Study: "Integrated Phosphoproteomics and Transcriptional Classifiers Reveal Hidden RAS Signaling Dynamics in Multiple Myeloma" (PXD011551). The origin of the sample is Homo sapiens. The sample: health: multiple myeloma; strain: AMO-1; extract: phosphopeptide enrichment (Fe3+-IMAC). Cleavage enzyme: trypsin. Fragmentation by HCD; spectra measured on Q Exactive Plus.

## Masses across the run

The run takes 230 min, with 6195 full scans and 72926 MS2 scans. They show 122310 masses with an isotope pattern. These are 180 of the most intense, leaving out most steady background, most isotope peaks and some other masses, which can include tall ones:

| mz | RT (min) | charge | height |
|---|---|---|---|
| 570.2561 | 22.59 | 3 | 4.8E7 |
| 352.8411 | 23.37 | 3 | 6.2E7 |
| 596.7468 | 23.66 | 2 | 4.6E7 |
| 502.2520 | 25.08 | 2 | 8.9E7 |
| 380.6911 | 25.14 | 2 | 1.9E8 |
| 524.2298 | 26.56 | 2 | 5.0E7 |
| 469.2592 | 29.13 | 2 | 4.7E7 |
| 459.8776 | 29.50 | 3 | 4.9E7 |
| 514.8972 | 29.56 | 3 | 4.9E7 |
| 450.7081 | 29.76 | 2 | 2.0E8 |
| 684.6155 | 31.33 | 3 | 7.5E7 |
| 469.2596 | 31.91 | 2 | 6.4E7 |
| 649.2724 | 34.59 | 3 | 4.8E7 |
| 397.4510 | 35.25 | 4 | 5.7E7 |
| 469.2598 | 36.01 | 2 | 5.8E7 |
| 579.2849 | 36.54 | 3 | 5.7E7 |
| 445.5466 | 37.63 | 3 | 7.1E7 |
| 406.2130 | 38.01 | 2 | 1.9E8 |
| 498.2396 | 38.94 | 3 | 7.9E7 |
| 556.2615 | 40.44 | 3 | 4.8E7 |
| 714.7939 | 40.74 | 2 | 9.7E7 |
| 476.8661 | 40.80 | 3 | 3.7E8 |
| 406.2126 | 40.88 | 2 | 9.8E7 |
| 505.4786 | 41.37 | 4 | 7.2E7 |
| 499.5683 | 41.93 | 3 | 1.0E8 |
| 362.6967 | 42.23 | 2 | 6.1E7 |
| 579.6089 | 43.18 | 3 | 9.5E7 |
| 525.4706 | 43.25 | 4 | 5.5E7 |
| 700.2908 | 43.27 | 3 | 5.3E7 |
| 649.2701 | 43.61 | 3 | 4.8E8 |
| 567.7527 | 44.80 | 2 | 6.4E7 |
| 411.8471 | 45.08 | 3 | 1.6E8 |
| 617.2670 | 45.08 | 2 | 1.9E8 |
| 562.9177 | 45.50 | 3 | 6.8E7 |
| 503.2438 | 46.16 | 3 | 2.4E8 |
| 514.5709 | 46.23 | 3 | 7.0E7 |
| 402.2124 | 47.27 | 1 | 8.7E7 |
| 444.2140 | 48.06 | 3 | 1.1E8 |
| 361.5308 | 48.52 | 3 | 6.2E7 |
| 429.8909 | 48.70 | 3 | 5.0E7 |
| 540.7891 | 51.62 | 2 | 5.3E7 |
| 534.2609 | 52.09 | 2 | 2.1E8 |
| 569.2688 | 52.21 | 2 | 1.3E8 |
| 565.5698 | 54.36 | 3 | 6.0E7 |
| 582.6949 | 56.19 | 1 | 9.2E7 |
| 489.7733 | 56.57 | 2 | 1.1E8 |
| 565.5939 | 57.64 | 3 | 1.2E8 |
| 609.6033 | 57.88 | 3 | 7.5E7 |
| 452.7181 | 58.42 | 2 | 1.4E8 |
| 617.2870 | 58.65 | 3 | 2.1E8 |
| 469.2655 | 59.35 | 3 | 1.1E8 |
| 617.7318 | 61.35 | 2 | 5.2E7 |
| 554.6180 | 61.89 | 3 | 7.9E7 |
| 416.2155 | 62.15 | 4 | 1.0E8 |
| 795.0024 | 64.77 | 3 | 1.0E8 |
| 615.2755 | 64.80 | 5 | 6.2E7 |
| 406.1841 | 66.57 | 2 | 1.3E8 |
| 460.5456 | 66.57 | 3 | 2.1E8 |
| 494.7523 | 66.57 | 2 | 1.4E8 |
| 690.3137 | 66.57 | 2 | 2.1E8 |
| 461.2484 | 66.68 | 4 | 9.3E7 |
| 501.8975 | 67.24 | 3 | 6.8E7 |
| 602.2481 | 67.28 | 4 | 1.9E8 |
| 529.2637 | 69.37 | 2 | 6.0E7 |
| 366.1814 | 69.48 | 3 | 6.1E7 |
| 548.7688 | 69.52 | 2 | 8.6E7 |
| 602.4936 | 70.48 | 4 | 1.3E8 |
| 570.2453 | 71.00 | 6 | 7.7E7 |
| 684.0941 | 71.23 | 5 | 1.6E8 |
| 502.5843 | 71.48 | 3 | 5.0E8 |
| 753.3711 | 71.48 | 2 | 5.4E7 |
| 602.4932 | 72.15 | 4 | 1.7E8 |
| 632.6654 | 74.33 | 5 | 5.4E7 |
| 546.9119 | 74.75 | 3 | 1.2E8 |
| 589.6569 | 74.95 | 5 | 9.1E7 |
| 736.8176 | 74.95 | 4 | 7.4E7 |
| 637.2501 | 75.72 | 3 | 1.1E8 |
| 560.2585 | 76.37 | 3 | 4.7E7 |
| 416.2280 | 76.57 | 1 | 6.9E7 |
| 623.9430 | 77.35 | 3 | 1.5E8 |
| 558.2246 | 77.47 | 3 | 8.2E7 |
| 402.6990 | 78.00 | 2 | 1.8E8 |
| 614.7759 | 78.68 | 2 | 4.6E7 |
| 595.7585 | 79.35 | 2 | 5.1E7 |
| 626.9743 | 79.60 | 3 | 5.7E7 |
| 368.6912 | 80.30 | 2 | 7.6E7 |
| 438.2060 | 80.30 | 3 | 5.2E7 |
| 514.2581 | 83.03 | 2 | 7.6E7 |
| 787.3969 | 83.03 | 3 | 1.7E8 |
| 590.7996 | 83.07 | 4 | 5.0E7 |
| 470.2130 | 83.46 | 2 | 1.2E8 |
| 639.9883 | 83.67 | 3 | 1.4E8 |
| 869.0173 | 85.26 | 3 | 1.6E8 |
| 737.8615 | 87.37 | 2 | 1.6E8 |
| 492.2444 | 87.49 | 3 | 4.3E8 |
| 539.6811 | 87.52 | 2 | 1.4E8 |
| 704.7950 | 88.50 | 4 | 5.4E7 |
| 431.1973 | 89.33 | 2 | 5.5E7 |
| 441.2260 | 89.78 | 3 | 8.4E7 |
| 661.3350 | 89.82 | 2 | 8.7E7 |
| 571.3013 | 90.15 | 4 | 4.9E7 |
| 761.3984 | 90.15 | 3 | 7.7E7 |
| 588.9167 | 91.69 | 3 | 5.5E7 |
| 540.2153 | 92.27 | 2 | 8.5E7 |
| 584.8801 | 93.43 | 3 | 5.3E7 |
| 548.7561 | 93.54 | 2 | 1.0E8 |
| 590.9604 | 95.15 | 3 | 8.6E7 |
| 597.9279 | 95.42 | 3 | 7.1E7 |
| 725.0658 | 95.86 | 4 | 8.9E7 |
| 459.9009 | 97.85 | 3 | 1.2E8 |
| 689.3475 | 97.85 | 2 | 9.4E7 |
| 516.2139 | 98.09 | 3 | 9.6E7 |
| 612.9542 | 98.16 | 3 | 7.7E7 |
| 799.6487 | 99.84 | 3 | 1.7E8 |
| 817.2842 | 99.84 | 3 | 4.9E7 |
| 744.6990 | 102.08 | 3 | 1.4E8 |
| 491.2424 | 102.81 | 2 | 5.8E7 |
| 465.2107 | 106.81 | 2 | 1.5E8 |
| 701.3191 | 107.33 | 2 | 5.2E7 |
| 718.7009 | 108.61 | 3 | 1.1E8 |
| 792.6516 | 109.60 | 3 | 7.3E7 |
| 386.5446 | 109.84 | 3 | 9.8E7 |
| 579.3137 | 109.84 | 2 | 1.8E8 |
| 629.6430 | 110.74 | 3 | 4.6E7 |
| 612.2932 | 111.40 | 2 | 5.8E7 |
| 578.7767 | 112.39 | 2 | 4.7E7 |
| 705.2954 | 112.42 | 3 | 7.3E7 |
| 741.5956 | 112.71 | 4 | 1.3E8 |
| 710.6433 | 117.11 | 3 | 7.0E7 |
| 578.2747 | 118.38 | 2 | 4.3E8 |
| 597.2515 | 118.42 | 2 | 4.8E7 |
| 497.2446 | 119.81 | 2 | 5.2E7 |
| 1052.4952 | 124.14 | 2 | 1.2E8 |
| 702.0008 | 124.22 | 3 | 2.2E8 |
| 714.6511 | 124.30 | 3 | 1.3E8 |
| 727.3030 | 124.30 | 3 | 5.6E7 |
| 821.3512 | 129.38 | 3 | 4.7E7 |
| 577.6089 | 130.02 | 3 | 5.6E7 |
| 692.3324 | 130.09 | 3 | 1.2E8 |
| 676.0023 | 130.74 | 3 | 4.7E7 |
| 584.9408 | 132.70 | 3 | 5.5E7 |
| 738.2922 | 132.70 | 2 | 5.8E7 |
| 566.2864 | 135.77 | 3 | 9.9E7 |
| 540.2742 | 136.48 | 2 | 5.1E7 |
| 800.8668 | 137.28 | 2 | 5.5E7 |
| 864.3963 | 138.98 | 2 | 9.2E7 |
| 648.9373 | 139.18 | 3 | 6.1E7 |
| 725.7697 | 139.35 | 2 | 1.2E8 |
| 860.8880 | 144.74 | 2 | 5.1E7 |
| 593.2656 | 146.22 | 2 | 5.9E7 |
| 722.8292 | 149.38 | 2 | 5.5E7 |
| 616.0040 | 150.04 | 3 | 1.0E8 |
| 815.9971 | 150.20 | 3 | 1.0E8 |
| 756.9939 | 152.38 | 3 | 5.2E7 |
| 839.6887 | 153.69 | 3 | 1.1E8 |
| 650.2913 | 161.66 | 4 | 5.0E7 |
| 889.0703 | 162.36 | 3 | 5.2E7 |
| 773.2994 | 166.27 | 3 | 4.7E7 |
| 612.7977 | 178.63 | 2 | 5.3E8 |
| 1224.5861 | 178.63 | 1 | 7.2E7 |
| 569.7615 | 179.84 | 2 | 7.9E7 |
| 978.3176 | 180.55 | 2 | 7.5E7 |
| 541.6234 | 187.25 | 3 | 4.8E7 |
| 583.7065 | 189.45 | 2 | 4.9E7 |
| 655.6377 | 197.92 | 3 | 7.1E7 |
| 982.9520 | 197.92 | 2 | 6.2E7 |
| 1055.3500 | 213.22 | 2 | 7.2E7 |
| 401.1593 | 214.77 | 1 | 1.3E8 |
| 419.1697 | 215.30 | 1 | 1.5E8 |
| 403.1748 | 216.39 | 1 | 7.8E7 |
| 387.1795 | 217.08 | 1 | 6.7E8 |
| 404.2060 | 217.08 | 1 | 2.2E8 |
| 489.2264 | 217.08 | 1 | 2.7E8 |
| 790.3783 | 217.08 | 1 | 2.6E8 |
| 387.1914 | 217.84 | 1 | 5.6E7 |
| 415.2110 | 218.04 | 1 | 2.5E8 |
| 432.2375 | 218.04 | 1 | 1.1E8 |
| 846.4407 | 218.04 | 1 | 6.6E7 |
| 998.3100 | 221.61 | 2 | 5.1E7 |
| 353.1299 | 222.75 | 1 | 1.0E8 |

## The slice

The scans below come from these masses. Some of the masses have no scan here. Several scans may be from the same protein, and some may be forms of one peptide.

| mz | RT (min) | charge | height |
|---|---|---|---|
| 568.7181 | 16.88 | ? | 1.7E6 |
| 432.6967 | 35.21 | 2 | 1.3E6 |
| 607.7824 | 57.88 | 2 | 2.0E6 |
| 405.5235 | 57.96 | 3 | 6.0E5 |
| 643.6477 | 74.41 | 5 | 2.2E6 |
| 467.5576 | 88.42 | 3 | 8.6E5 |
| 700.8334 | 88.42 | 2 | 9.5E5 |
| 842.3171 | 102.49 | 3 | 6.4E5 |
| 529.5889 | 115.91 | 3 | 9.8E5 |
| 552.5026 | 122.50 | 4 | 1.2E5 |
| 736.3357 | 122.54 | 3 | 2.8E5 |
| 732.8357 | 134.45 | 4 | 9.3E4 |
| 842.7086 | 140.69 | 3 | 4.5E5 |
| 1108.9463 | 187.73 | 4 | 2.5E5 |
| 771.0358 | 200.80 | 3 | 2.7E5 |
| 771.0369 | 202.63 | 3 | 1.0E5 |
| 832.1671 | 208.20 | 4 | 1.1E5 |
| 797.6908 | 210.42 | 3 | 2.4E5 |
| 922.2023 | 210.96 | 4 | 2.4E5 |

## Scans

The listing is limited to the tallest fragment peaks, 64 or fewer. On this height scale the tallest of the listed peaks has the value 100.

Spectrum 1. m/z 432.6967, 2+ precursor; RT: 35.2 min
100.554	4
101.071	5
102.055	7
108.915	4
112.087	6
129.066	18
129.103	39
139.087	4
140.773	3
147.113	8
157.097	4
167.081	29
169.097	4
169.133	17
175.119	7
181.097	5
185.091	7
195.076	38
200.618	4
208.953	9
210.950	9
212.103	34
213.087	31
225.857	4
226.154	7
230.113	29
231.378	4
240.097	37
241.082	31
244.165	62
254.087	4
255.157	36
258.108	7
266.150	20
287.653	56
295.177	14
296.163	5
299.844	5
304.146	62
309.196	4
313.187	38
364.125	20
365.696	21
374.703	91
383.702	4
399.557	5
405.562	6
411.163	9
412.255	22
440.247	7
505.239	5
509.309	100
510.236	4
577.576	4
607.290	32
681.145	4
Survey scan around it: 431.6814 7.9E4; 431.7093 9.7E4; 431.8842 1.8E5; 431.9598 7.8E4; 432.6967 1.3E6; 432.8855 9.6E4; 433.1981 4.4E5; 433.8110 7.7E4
Top hit: QEPVS[+79.9663]PK, probability 99%
Source protein: Nuclear receptor coactivator 2 (NCOA2, Q15596)
Assignments:
mz,ion
101.071,a1+
102.055,imm. E
129.103,y1-H2O+
147.113,y1+
226.154,y2-H2O+
230.113,a2+
240.097,b2-H2O+
241.082,b2-NH3+
244.165,y2+
255.157,y5-H3PO4++
258.108,b2+
304.146,y5++
313.187,y3-H3PO4+
364.125,int PVS[+79.9663]
411.163,y3+
412.255,y4-H3PO4+
509.309,y5-H3PO4+
510.236,y4+
607.290,y5+

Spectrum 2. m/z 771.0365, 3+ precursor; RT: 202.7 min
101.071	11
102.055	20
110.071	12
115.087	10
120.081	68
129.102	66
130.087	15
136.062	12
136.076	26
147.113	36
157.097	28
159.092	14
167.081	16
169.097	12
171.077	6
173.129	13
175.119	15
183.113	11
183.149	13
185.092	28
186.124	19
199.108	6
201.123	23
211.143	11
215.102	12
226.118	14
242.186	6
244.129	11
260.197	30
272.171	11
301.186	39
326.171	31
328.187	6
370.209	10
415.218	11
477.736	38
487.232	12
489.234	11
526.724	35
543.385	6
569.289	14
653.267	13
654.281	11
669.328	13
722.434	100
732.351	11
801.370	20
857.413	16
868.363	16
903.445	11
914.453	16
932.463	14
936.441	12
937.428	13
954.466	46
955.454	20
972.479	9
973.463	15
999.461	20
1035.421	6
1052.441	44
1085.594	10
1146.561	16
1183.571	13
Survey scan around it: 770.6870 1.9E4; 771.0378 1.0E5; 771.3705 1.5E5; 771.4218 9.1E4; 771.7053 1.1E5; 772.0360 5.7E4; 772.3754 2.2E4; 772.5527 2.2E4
Top hit: VGSPLDYSLVDLPSTNGQS[+79.9663]PGK, probability 99%
Source protein: Remodeling and spacing factor 1 (RSF1, Q96T23)
Assignments:
mz,ion
101.071,imm. Q
129.102,a2+
130.087,y1-NH3+
136.076,imm. Y
147.113,y1+
157.097,b2+
167.081,int SP-H2O
173.129,int SL-CO
183.113,int SL-H2O
183.149,int PL-CO
185.092,int SP
186.124,y2-H2O+
201.123,int SL
211.143,int PL
215.102,int VD
226.118,b3-H2O+
244.129,b3+
301.186,y3+
326.171,int PLD
328.187,int LVD
370.209,y4-H3PO4+
415.218,int SLVD
477.736,y10-H3PO4++
489.234,int PLDY
526.724,y10++
569.289,b6+
653.267,y6+
669.328,y7-H3PO4+
732.351,b7+
801.370,b8-H2O+
857.413,y9-H3PO4+
868.363,y8+
914.453,b9-H2O+
932.463,b9+
954.466,y10-H3PO4+
1035.421,y10-NH3+
1052.441,y10+
1146.561,b11+

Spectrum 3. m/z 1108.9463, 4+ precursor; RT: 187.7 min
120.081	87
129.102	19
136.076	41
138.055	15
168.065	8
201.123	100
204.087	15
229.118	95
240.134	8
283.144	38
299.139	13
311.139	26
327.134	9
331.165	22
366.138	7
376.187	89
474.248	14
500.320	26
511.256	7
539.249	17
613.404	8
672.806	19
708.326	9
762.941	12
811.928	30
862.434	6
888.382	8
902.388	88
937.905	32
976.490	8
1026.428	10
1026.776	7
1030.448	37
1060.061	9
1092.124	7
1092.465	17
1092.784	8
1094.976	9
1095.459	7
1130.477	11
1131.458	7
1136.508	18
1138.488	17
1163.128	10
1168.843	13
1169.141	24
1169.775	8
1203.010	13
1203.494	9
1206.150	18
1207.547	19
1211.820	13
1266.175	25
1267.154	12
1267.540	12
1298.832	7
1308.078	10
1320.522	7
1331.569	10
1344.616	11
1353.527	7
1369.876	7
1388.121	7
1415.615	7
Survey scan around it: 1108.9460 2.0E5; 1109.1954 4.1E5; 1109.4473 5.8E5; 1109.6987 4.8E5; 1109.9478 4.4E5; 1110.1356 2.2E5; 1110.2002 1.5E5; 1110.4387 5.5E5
Top hit: DIFYY[+79.9663]EDDSEGEDIEKESEGQAPC[+57.0215]MAHAC[+57.0215]NSSTLGGQGR, probability 70%; else DIFYYEDDS[+79.9663]EGEDIEKESEGQAPC[+57.0215]MAHAC[+57.0215]NSSTLGGQGR, probability 20%
Localization is not certain.
Source protein: Transcription termination factor 1 (TTF1, Q15361)
Assignments under the best match:
mz,ion
120.081,imm. F
136.076,imm. Y
201.123,a2+
229.118,b2+
283.144,int FY-CO
311.139,int FY
376.187,b3+
474.248,y5+
511.256,a4+
539.249,b4+
672.806,y13++
708.326,y14++
862.434,y9+
902.388,y17++
937.905,y18++
976.490,y10+
1030.448,y20++
1094.976,y21++
1136.508,y11+
1138.488,y22++
1203.010,y23++
1207.547,y12+
1298.832,y35+++
1320.522,b34+++
1331.569,y25++
1344.616,y13+
1388.121,y26++

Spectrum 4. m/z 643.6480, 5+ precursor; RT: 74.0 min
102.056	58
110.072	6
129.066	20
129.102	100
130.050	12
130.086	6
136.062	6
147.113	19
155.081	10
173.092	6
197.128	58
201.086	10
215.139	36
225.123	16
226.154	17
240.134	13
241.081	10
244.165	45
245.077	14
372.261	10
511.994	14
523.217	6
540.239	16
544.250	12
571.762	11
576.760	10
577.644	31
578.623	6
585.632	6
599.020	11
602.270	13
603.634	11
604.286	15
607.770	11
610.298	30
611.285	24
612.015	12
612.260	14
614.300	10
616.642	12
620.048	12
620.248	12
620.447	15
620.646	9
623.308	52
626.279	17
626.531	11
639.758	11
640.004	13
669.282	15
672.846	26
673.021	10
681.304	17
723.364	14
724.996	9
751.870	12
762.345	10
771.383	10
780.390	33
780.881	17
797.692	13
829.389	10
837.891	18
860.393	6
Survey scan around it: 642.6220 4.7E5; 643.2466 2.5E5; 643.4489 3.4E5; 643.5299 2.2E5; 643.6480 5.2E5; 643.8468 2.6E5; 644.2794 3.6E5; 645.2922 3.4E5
Top hit: EEES[+79.9663]DLEDKQS[+79.9663]PTGSDSGSVQEDSGSEPK at M+1, probability 20%; else EEESDLEDKQS[+79.9663]PTGSDSGS[+79.9663]VQEDSGSEPK at M+1, probability 5%
Localization is not certain.
Source protein: Zinc finger homeobox protein 3 (ZFHX3, Q15911), if the peptide is right
Assignments under the best match:
mz,ion
102.056,a1+
129.102,y1-H2O+
130.086,y1-NH3+
147.113,y1+
226.154,y2-H2O+
241.081,b2-H2O+
244.165,y2+
604.286,y6+

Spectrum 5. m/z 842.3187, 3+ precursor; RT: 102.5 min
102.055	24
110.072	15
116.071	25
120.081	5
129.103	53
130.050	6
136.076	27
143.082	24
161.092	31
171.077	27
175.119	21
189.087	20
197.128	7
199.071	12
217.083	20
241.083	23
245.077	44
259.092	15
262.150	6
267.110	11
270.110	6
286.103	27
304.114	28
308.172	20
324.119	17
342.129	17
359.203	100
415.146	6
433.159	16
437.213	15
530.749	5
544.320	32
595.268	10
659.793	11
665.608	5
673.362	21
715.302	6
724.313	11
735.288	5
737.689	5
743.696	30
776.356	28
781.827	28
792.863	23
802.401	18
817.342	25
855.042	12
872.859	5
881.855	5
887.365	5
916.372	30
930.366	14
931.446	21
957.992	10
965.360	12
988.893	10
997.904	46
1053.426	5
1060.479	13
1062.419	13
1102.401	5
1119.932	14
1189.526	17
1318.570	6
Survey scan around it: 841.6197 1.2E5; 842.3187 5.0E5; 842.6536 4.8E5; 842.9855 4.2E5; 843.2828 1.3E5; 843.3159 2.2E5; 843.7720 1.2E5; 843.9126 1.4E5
Top hit: STDEYS[+79.9663]EADEEEEEEEGKPSR, probability 99%
Source protein: Remodeling and spacing factor 1 (RSF1, Q96T23)
Assignments:
mz,ion
102.055,imm. E
136.076,imm. Y
161.092,a2+
171.077,b2-H2O+
175.119,y1+
189.087,b2+
199.071,int TD-H2O
217.083,int TD
241.083,int EE-H2O
245.077,int DE
259.092,int EE
262.150,y2+
286.103,b3-H2O+
304.114,b3+
359.203,y3+
415.146,b4-H2O+
433.159,b4+
530.749,y9++
544.320,y5+
595.268,y10++
659.793,y11++
673.362,y6+
715.302,y12-H2O++
724.313,y12++
781.827,y13++
802.401,y7+
817.342,y14++
872.859,y15-H2O++
881.855,y15++
916.372,y16-H3PO4++
931.446,y8+
965.360,y16++
997.904,y17-H3PO4++
1060.479,y9+
1062.419,y18-H3PO4++
1102.401,y18-H2O++
1119.932,y19-H3PO4++
1189.526,y10+
1318.570,y11+

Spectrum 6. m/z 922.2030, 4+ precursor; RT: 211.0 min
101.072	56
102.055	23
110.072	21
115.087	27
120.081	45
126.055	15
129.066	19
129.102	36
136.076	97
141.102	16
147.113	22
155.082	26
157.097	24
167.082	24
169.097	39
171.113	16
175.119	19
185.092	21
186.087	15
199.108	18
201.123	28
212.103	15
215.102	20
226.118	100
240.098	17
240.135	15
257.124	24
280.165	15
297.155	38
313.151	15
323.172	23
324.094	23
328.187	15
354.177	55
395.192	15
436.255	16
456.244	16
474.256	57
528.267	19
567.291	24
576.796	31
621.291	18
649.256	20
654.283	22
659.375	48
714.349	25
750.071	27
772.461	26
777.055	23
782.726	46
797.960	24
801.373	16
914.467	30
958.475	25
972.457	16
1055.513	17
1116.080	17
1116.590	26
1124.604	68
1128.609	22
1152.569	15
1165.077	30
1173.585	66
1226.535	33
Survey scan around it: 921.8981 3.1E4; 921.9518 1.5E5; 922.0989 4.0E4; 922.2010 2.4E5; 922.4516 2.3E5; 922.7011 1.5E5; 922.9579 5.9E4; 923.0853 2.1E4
Top hit: VGS[+79.9663]PLDYSLVDLPSTNGQS[+79.9663]PGKAIENLIGKPTEK at M+1, probability 65%; else VGS[+79.9663]PLDYSLVDLPST[+79.9663]NGQSPGKAIENLIGKPTEK at M+1, probability 15%; else VGS[+79.9663]PLDYSLVDLPS[+79.9663]TNGQSPGKAIENLIGKPTEK at M+1, probability 10%
Localization is not certain.
Source protein: Remodeling and spacing factor 1 (RSF1, Q96T23)
Assignments under the best match:
mz,ion
101.072,imm. Q
102.055,imm. E
129.102,a2+
136.076,imm. Y
147.113,y1+
155.082,int PG
157.097,b2+
167.082,int PS-H2O
171.113,int IG
185.092,int PS
186.087,int GQ
199.108,int PT
201.123,int SL
215.102,int VD
226.118,b3-H3PO4+
323.172,b4-H3PO4+
324.094,b3+
328.187,int LVD
436.255,b5-H3PO4+
456.244,y4-H2O+
474.256,y4+
649.256,b6+
659.375,y6+
714.349,b7-H3PO4+
772.461,y7+
782.726,y22+++
797.960,y15++
801.373,b8-H3PO4+
914.467,b9-H3PO4+
958.475,y27+++
1124.604,y22-H3PO4++
1128.609,y10+
1165.077,y22-NH3++
1173.585,y22++
1226.535,b11+

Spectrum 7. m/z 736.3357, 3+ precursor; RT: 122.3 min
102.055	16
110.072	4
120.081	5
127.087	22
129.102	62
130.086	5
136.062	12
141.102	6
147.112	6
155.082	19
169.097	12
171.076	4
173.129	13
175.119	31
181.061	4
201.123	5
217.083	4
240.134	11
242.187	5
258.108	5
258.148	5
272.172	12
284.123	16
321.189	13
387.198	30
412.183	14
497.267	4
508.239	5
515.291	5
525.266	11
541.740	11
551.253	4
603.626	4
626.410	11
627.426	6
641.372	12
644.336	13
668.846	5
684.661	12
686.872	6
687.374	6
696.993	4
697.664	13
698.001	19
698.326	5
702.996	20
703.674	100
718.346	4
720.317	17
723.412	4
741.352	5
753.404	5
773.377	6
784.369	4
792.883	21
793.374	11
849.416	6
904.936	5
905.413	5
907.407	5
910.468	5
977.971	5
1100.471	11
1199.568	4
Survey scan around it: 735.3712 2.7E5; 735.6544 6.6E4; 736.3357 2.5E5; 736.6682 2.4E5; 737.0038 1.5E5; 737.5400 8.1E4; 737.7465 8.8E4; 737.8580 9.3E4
Top hit: GPEQIKQEVES[+79.9663]EEEKPDR, probability 99%
Source protein: Cysteine-rich protein 2-binding protein (KAT14, Q9H8E8)
Assignments:
mz,ion
102.055,imm. E
127.087,a2+
155.082,b2+
175.119,y1+
242.187,int IK
258.108,int EQ
258.148,y4++
284.123,b3+
387.198,y3+
412.183,b4+
508.239,b5-NH3+
515.291,y4+
525.266,b5+
644.336,y5+
703.674,precursor-H3PO4+++
773.377,y6+
792.883,y13-H3PO4++
849.416,y14-H3PO4++
910.468,b8+
977.971,y16-H3PO4++

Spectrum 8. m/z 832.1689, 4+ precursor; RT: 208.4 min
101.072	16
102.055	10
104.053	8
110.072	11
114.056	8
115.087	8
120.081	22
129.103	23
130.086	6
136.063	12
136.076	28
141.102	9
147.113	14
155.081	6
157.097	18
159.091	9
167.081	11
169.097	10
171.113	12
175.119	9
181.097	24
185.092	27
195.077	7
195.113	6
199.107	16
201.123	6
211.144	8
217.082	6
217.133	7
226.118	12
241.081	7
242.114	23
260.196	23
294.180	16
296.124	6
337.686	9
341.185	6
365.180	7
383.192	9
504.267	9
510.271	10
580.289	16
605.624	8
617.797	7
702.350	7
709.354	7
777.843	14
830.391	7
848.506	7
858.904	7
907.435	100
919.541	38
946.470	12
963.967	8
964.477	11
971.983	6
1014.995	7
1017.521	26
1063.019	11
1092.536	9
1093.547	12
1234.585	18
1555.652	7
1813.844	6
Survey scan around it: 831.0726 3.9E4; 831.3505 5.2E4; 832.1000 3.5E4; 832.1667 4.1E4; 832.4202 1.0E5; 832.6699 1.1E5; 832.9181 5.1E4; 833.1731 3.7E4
Top hit: KVIS[+79.9663]PPPFAPSPTLPPTFHPEEFLDEDLK, probability 90%
Source protein: Roquin-1 (RC3H1, Q5TC82)
Assignments:
mz,ion
102.055,imm. E
110.072,imm. H
120.081,imm. F
129.103,y1-H2O+
130.086,y1-NH3+
141.102,int AP-CO
147.113,y1+
157.097,int PS-CO
167.081,int PS-H2O
169.097,int AP
171.113,int PT-CO
181.097,int PT-H2O
185.092,int PS
195.113,int PP
199.107,int PT
211.144,b2-NH3+
260.196,y2+
383.192,int PSPT
504.267,y4+
510.271,int PPPFA
580.289,int PPTFH
617.797,y10++
702.350,b6+
848.506,b8-H3PO4+
858.904,y14++
907.435,y15++
919.541,b9-H3PO4+
946.470,b8+
963.967,y16++
1017.521,b9+
1063.019,y18++
1234.585,y10+
1813.844,y15+

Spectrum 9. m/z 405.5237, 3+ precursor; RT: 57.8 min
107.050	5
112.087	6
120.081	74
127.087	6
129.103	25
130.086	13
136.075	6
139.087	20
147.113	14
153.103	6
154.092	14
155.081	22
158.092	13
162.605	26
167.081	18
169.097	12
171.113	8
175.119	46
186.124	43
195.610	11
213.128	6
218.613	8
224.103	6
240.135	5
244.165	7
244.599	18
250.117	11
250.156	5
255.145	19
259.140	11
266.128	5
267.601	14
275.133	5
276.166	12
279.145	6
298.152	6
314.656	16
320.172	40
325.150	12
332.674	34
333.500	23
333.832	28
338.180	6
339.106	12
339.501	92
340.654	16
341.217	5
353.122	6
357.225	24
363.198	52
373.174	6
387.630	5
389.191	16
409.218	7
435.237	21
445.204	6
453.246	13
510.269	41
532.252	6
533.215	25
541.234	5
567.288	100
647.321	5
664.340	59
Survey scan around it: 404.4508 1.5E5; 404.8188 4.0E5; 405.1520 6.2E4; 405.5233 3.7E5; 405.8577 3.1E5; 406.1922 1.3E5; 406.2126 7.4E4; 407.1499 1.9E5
Top hit: KGS[+79.9663]PTPGFSTR, probability 98%
Source protein: Protein FAM83H (FAM83H, Q6ZRV2)
Assignments:
mz,ion
112.087,imm. R-NH3
120.081,imm. F
127.087,int PG-CO
155.081,int PG
158.092,y1-NH3+
169.097,b2-NH3+
175.119,y1+
186.124,b2+
255.145,b3-H3PO4+
259.140,y2-NH3+
267.601,b5-NH3++
276.166,y2+
332.674,y6++
353.122,b3+
363.198,y3+
453.246,b5-H3PO4+
510.269,y4+
533.215,b5-H2O+
567.288,y5+
647.321,y6-NH3+
664.340,y6+

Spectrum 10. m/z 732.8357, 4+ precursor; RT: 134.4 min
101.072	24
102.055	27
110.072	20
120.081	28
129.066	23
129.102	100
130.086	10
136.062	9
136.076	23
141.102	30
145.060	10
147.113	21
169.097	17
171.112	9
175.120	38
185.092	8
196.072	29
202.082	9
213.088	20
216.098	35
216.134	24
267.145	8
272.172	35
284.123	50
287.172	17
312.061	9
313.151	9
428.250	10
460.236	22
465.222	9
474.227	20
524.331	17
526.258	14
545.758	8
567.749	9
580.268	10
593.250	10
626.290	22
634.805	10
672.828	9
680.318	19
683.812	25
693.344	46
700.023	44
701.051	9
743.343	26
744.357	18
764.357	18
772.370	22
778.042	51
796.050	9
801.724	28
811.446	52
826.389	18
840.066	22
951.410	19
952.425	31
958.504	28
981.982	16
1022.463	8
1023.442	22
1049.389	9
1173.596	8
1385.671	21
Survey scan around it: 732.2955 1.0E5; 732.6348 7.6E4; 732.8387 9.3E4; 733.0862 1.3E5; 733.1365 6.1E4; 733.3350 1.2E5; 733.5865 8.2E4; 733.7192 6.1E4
Top hit: GSS[+79.9663]VDAPPRPC[+57.0215]HTTPDSQFGTEHVLR, probability 60%; else GSSVDAPPRPC[+57.0215]HTT[+79.9663]PDSQFGTEHVLR, probability 15%; else GS[+79.9663]SVDAPPRPC[+57.0215]HTTPDSQFGTEHVLR, probability 5%
Localization is not certain.
Source protein: Extended synaptotagmin-1 (ESYT1, Q9BSJ8)
Assignments under the best match:
mz,ion
101.072,imm. Q
102.055,imm. E
110.072,imm. H
120.081,imm. F
145.060,b2+
175.120,y1+
284.123,int DAP
312.061,b3+
313.151,b4-H3PO4+
524.331,y4+
693.344,y12++
778.042,y20+++
801.724,y21+++
811.446,y7+
840.066,y22+++
958.504,y8+
1173.596,y10+
1385.671,y12+

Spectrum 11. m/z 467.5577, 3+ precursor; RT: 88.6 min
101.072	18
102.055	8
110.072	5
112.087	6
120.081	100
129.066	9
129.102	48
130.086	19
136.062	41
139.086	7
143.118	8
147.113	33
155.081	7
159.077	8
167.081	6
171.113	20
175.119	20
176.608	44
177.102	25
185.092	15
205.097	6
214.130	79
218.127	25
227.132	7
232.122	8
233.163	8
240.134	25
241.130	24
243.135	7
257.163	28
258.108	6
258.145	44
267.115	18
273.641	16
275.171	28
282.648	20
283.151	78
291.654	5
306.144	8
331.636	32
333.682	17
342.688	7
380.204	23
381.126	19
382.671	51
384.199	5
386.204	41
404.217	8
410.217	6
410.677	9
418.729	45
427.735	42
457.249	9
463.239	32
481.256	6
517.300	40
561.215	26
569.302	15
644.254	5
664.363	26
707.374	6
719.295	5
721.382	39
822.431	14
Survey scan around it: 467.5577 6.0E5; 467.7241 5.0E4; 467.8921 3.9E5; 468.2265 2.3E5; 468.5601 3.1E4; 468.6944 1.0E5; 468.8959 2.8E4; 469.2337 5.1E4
Top hit: RGS[+79.9663]PTTGFIEQK, probability 99%
Source protein: Protein FAM83H (FAM83H, Q6ZRV2)
Assignments:
mz,ion
101.072,imm. Q
102.055,imm. E
112.087,imm. R-NH3
120.081,imm. F
129.102,y1-H2O+
130.086,y1-NH3+
147.113,y1+
159.077,int TG
177.102,int GF-CO
205.097,int GF
214.130,b2+
241.130,b5-H3PO4++
243.135,int IE
257.163,y2-H2O+
258.108,int EQ
258.145,y2-NH3+
275.171,y2+
283.151,b3-H3PO4+
291.654,b6-H3PO4++
306.144,int TGF
331.636,b6-H2O++
380.204,b4-H3PO4+
381.126,b3+
386.204,y3-H2O+
404.217,y3+
481.256,b5-H3PO4+
517.300,y4+
561.215,b5-H2O+
664.363,y5+
719.295,b7-H2O+
721.382,y6+
822.431,y7+

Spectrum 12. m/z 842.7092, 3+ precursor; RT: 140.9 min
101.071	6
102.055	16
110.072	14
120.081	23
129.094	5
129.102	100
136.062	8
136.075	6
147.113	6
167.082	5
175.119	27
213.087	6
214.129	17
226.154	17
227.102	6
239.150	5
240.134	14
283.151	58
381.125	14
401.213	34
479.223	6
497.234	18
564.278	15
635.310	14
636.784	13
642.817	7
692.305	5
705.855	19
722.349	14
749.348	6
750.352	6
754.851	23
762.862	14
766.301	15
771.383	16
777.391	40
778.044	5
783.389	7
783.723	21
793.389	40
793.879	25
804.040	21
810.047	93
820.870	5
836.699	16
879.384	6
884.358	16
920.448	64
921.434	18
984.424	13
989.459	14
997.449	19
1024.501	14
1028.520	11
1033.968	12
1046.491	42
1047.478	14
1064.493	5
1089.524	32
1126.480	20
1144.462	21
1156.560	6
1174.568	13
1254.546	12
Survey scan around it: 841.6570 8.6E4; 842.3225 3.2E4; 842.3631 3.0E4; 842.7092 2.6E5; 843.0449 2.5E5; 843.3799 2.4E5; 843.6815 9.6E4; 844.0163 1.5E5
Top hit: RGS[+79.9663]PTTGFIEQKGS[+79.9663]PTSAYPER, probability 98%
Source protein: Protein FAM83H (FAM83H, Q6ZRV2)
Assignments:
mz,ion
101.071,imm. Q
102.055,imm. E
120.081,imm. F
136.075,imm. Y
175.119,y1+
214.129,b2+
227.102,int PE
283.151,b3-H3PO4+
381.125,b3+
401.213,y3+
564.278,y4+
635.310,y5+
636.784,y11++
692.305,y12-NH3++
722.349,y6+
754.851,b14-H3PO4++
810.047,precursor-H3PO4+++
836.699,precursor-H2O+++
884.358,b8+
920.448,y8+
989.459,y9-H3PO4+
997.449,b9+
1024.501,y19-H3PO4++
1028.520,b10-H3PO4+
1046.491,y10-H3PO4+
1064.493,y19-H2O++
1126.480,b10+
1144.462,y10+
1156.560,b11-H3PO4+
1174.568,y11-H3PO4+
1254.546,b11+

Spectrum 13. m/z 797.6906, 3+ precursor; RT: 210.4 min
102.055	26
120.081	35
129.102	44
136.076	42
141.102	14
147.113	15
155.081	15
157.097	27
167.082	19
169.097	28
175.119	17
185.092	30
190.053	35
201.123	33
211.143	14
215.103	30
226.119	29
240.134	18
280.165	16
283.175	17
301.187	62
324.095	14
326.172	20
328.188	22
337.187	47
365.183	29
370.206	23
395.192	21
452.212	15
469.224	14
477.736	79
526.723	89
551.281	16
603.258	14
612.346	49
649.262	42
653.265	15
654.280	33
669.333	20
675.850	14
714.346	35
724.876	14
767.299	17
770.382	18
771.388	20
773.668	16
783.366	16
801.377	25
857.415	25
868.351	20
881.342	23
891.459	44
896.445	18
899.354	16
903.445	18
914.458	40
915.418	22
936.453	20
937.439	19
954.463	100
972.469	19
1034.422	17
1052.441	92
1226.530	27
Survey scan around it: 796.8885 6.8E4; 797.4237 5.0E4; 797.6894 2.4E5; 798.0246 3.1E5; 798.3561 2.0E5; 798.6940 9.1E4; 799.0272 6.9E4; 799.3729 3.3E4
Compared with scan 2, this peptide measures about 79.96 Da heavier. Shared peaks include scan 2's b2+, y1+, y3+, y6+, y8+, y10+ and y10++. Moved by the same mass: that scan's b3+ to 324.095, b6+ to 649.262, b11+ to 1226.530.
Top hit: VGS[+79.9663]PLDYSLVDLPSTNGQS[+79.9663]PGK, probability 99%
Source protein: Remodeling and spacing factor 1 (RSF1, Q96T23)
Assignments:
mz,ion
129.102,a2+
136.076,imm. Y
147.113,y1+
155.081,int PG
157.097,b2+
167.082,int PS-H2O
185.092,int PS
201.123,int SL
211.143,int PL
215.103,int VD
226.119,b3-H3PO4+
283.175,y3-H2O+
301.187,y3+
324.095,b3+
326.172,int PLD
328.188,int LVD
370.206,y4-H3PO4+
477.736,y10-H3PO4++
526.723,y10++
551.281,b6-H3PO4+
649.262,b6+
653.265,y6+
669.333,y7-H3PO4+
714.346,b7-H3PO4+
770.382,y8-H3PO4+
801.377,b8-H3PO4+
857.415,y9-H3PO4+
868.351,y8+
881.342,b8-H2O+
899.354,b8+
914.458,b9-H3PO4+
954.463,y10-H3PO4+
1034.422,y10-H2O+
1052.441,y10+
1226.530,b11+

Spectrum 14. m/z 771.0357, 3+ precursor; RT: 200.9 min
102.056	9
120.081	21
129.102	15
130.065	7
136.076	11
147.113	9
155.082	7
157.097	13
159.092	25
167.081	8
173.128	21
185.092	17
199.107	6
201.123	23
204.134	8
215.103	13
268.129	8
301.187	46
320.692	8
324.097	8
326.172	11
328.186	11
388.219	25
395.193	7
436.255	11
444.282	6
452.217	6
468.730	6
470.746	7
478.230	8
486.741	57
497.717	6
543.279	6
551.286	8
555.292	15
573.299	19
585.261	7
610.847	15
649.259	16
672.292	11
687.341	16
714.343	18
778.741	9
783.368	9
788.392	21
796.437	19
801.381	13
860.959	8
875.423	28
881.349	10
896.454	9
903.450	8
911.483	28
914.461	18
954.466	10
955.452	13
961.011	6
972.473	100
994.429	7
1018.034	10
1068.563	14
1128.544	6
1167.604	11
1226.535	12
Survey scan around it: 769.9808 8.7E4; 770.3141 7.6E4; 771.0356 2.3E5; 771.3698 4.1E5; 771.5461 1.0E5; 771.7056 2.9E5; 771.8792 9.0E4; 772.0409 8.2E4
Same precursor as scan 2, but 2 min earlier. A modification may sit on another residue here, which would move the fragments between the two sites. Recurring here: that scan's b2+, y1+ and y3+.
Top hit: VGS[+79.9663]PLDYSLVDLPSTNGQSPGK, probability 99%
Source protein: Remodeling and spacing factor 1 (RSF1, Q96T23)
Assignments:
mz,ion
129.102,a2+
136.076,imm. Y
147.113,y1+
155.082,int PG
157.097,b2+
167.081,int PS-H2O
173.128,int SL-CO
185.092,int PS
201.123,int SL
204.134,y2+
215.103,int VD
301.187,y3+
324.097,b3+
326.172,int PLD
328.186,int LVD
388.219,y4+
436.255,b5-H3PO4+
478.230,y10-NH3++
486.741,y10++
543.279,y11++
551.286,b6-H3PO4+
555.292,y6-H2O+
573.299,y6+
585.261,int PSTNGQ
649.259,b6+
687.341,y7+
714.343,b7-H3PO4+
788.392,y8+
801.381,b8-H3PO4+
875.423,y9+
881.349,b8-H2O+
914.461,b9-H3PO4+
954.466,y10-H2O+
955.452,y10-NH3+
972.473,y10+
994.429,b9-H2O+
1226.535,b11+

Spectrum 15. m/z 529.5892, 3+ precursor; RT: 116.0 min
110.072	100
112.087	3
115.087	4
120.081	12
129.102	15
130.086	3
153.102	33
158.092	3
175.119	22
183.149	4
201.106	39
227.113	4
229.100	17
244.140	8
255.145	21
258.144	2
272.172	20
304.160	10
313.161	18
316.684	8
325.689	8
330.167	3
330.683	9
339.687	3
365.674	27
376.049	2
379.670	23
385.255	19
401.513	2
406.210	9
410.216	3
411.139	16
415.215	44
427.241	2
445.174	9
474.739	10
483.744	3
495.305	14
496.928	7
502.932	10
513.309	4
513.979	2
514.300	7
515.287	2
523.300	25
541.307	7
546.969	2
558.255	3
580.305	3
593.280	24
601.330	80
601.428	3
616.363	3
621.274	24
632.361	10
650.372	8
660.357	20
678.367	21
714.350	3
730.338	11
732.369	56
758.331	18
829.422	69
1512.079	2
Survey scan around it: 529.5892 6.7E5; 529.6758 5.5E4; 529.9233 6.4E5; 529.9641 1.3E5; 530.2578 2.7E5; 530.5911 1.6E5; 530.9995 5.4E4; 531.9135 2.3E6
Top hit: SRS[+79.9663]PLHPMSEIPR, probability 99%
Source protein: E3 ubiquitin-protein ligase RLIM (RLIM, Q9NVW2)
Assignments:
mz,ion
110.072,imm. H
112.087,imm. R-NH3
158.092,y1-NH3+
175.119,y1+
201.106,int PM-CO
227.113,b2-NH3+
229.100,int PM
244.140,b2+
255.145,y2-NH3+
272.172,y2+
313.161,b3-H3PO4+
330.167,int SEI
330.683,b6-H3PO4++
379.670,b6++
385.255,y3+
406.210,y7-H2O++
410.216,b4-H3PO4+
411.139,b3+
415.215,y7++
445.174,int PMSE
474.739,y8-H2O++
483.744,y8++
496.928,precursor-H3PO4+++
514.300,y4+
523.300,b5-H3PO4+
558.255,int PMSEI
580.305,y10-NH3++
593.280,a5+
601.330,y5+
621.274,b5+
660.357,b6-H3PO4+
730.338,a6+
732.369,y6+
758.331,b6+
829.422,y7+

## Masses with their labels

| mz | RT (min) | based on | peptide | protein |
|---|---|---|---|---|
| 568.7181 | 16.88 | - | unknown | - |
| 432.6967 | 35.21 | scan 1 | QEPVS[+79.9663]PK | NCOA2 |
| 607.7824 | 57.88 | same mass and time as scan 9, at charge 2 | KGS[+79.9663]PTPGFSTR | FAM83H |
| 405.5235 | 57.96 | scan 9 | KGS[+79.9663]PTPGFSTR | FAM83H |
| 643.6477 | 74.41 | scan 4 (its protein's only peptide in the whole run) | EEES[+79.9663]DLEDKQS[+79.9663]PTGSDSGSVQEDSGSEPK at M+1 (only a guess) | ZFHX3, if the peptide is right (rests on one peptide) |
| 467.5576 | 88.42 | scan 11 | RGS[+79.9663]PTTGFIEQK | FAM83H |
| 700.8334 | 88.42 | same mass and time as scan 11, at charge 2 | RGS[+79.9663]PTTGFIEQK | FAM83H |
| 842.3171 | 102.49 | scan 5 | STDEYS[+79.9663]EADEEEEEEEGKPSR | RSF1 |
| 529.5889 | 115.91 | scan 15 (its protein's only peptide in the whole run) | SRS[+79.9663]PLHPMSEIPR | RLIM (rests on one peptide) |
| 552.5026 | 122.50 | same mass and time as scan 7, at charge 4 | GPEQIKQEVES[+79.9663]EEEKPDR | KAT14 |
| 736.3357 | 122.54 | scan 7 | GPEQIKQEVES[+79.9663]EEEKPDR | KAT14 |
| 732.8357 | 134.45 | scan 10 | GSS[+79.9663]VDAPPRPC[+57.0215]HTTPDSQFGTEHVLR (site uncertain) | ESYT1 |
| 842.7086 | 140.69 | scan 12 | RGS[+79.9663]PTTGFIEQKGS[+79.9663]PTSAYPER | FAM83H |
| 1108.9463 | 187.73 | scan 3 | DIFYY[+79.9663]EDDSEGEDIEKESEGQAPC[+57.0215]MAHAC[+57.0215]NSSTLGGQGR (site uncertain) | TTF1 |
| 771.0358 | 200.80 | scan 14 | VGS[+79.9663]PLDYSLVDLPSTNGQSPGK | RSF1 |
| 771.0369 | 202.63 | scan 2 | VGSPLDYSLVDLPSTNGQS[+79.9663]PGK | RSF1 |
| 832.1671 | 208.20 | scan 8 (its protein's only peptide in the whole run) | KVIS[+79.9663]PPPFAPSPTLPPTFHPEEFLDEDLK | RC3H1 (rests on one peptide) |
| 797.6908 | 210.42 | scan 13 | VGS[+79.9663]PLDYSLVDLPSTNGQS[+79.9663]PGK | RSF1 |
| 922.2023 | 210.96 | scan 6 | VGS[+79.9663]PLDYSLVDLPSTNGQS[+79.9663]PGKAIENLIGKPTEK at M+1 (site uncertain) | RSF1 |

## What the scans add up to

- Scans 2, 5, 6, 13 and 14: 3 peptides of Remodeling and spacing factor 1 (RSF1, Q96T23). These scans cover residues 1277-1297 and 1357-1390 of its 1441 residues.
- Scans 9, 11 and 12: 3 peptides of Protein FAM83H (FAM83H, Q6ZRV2). These scans cover residues 879-911 of its 1179 residues.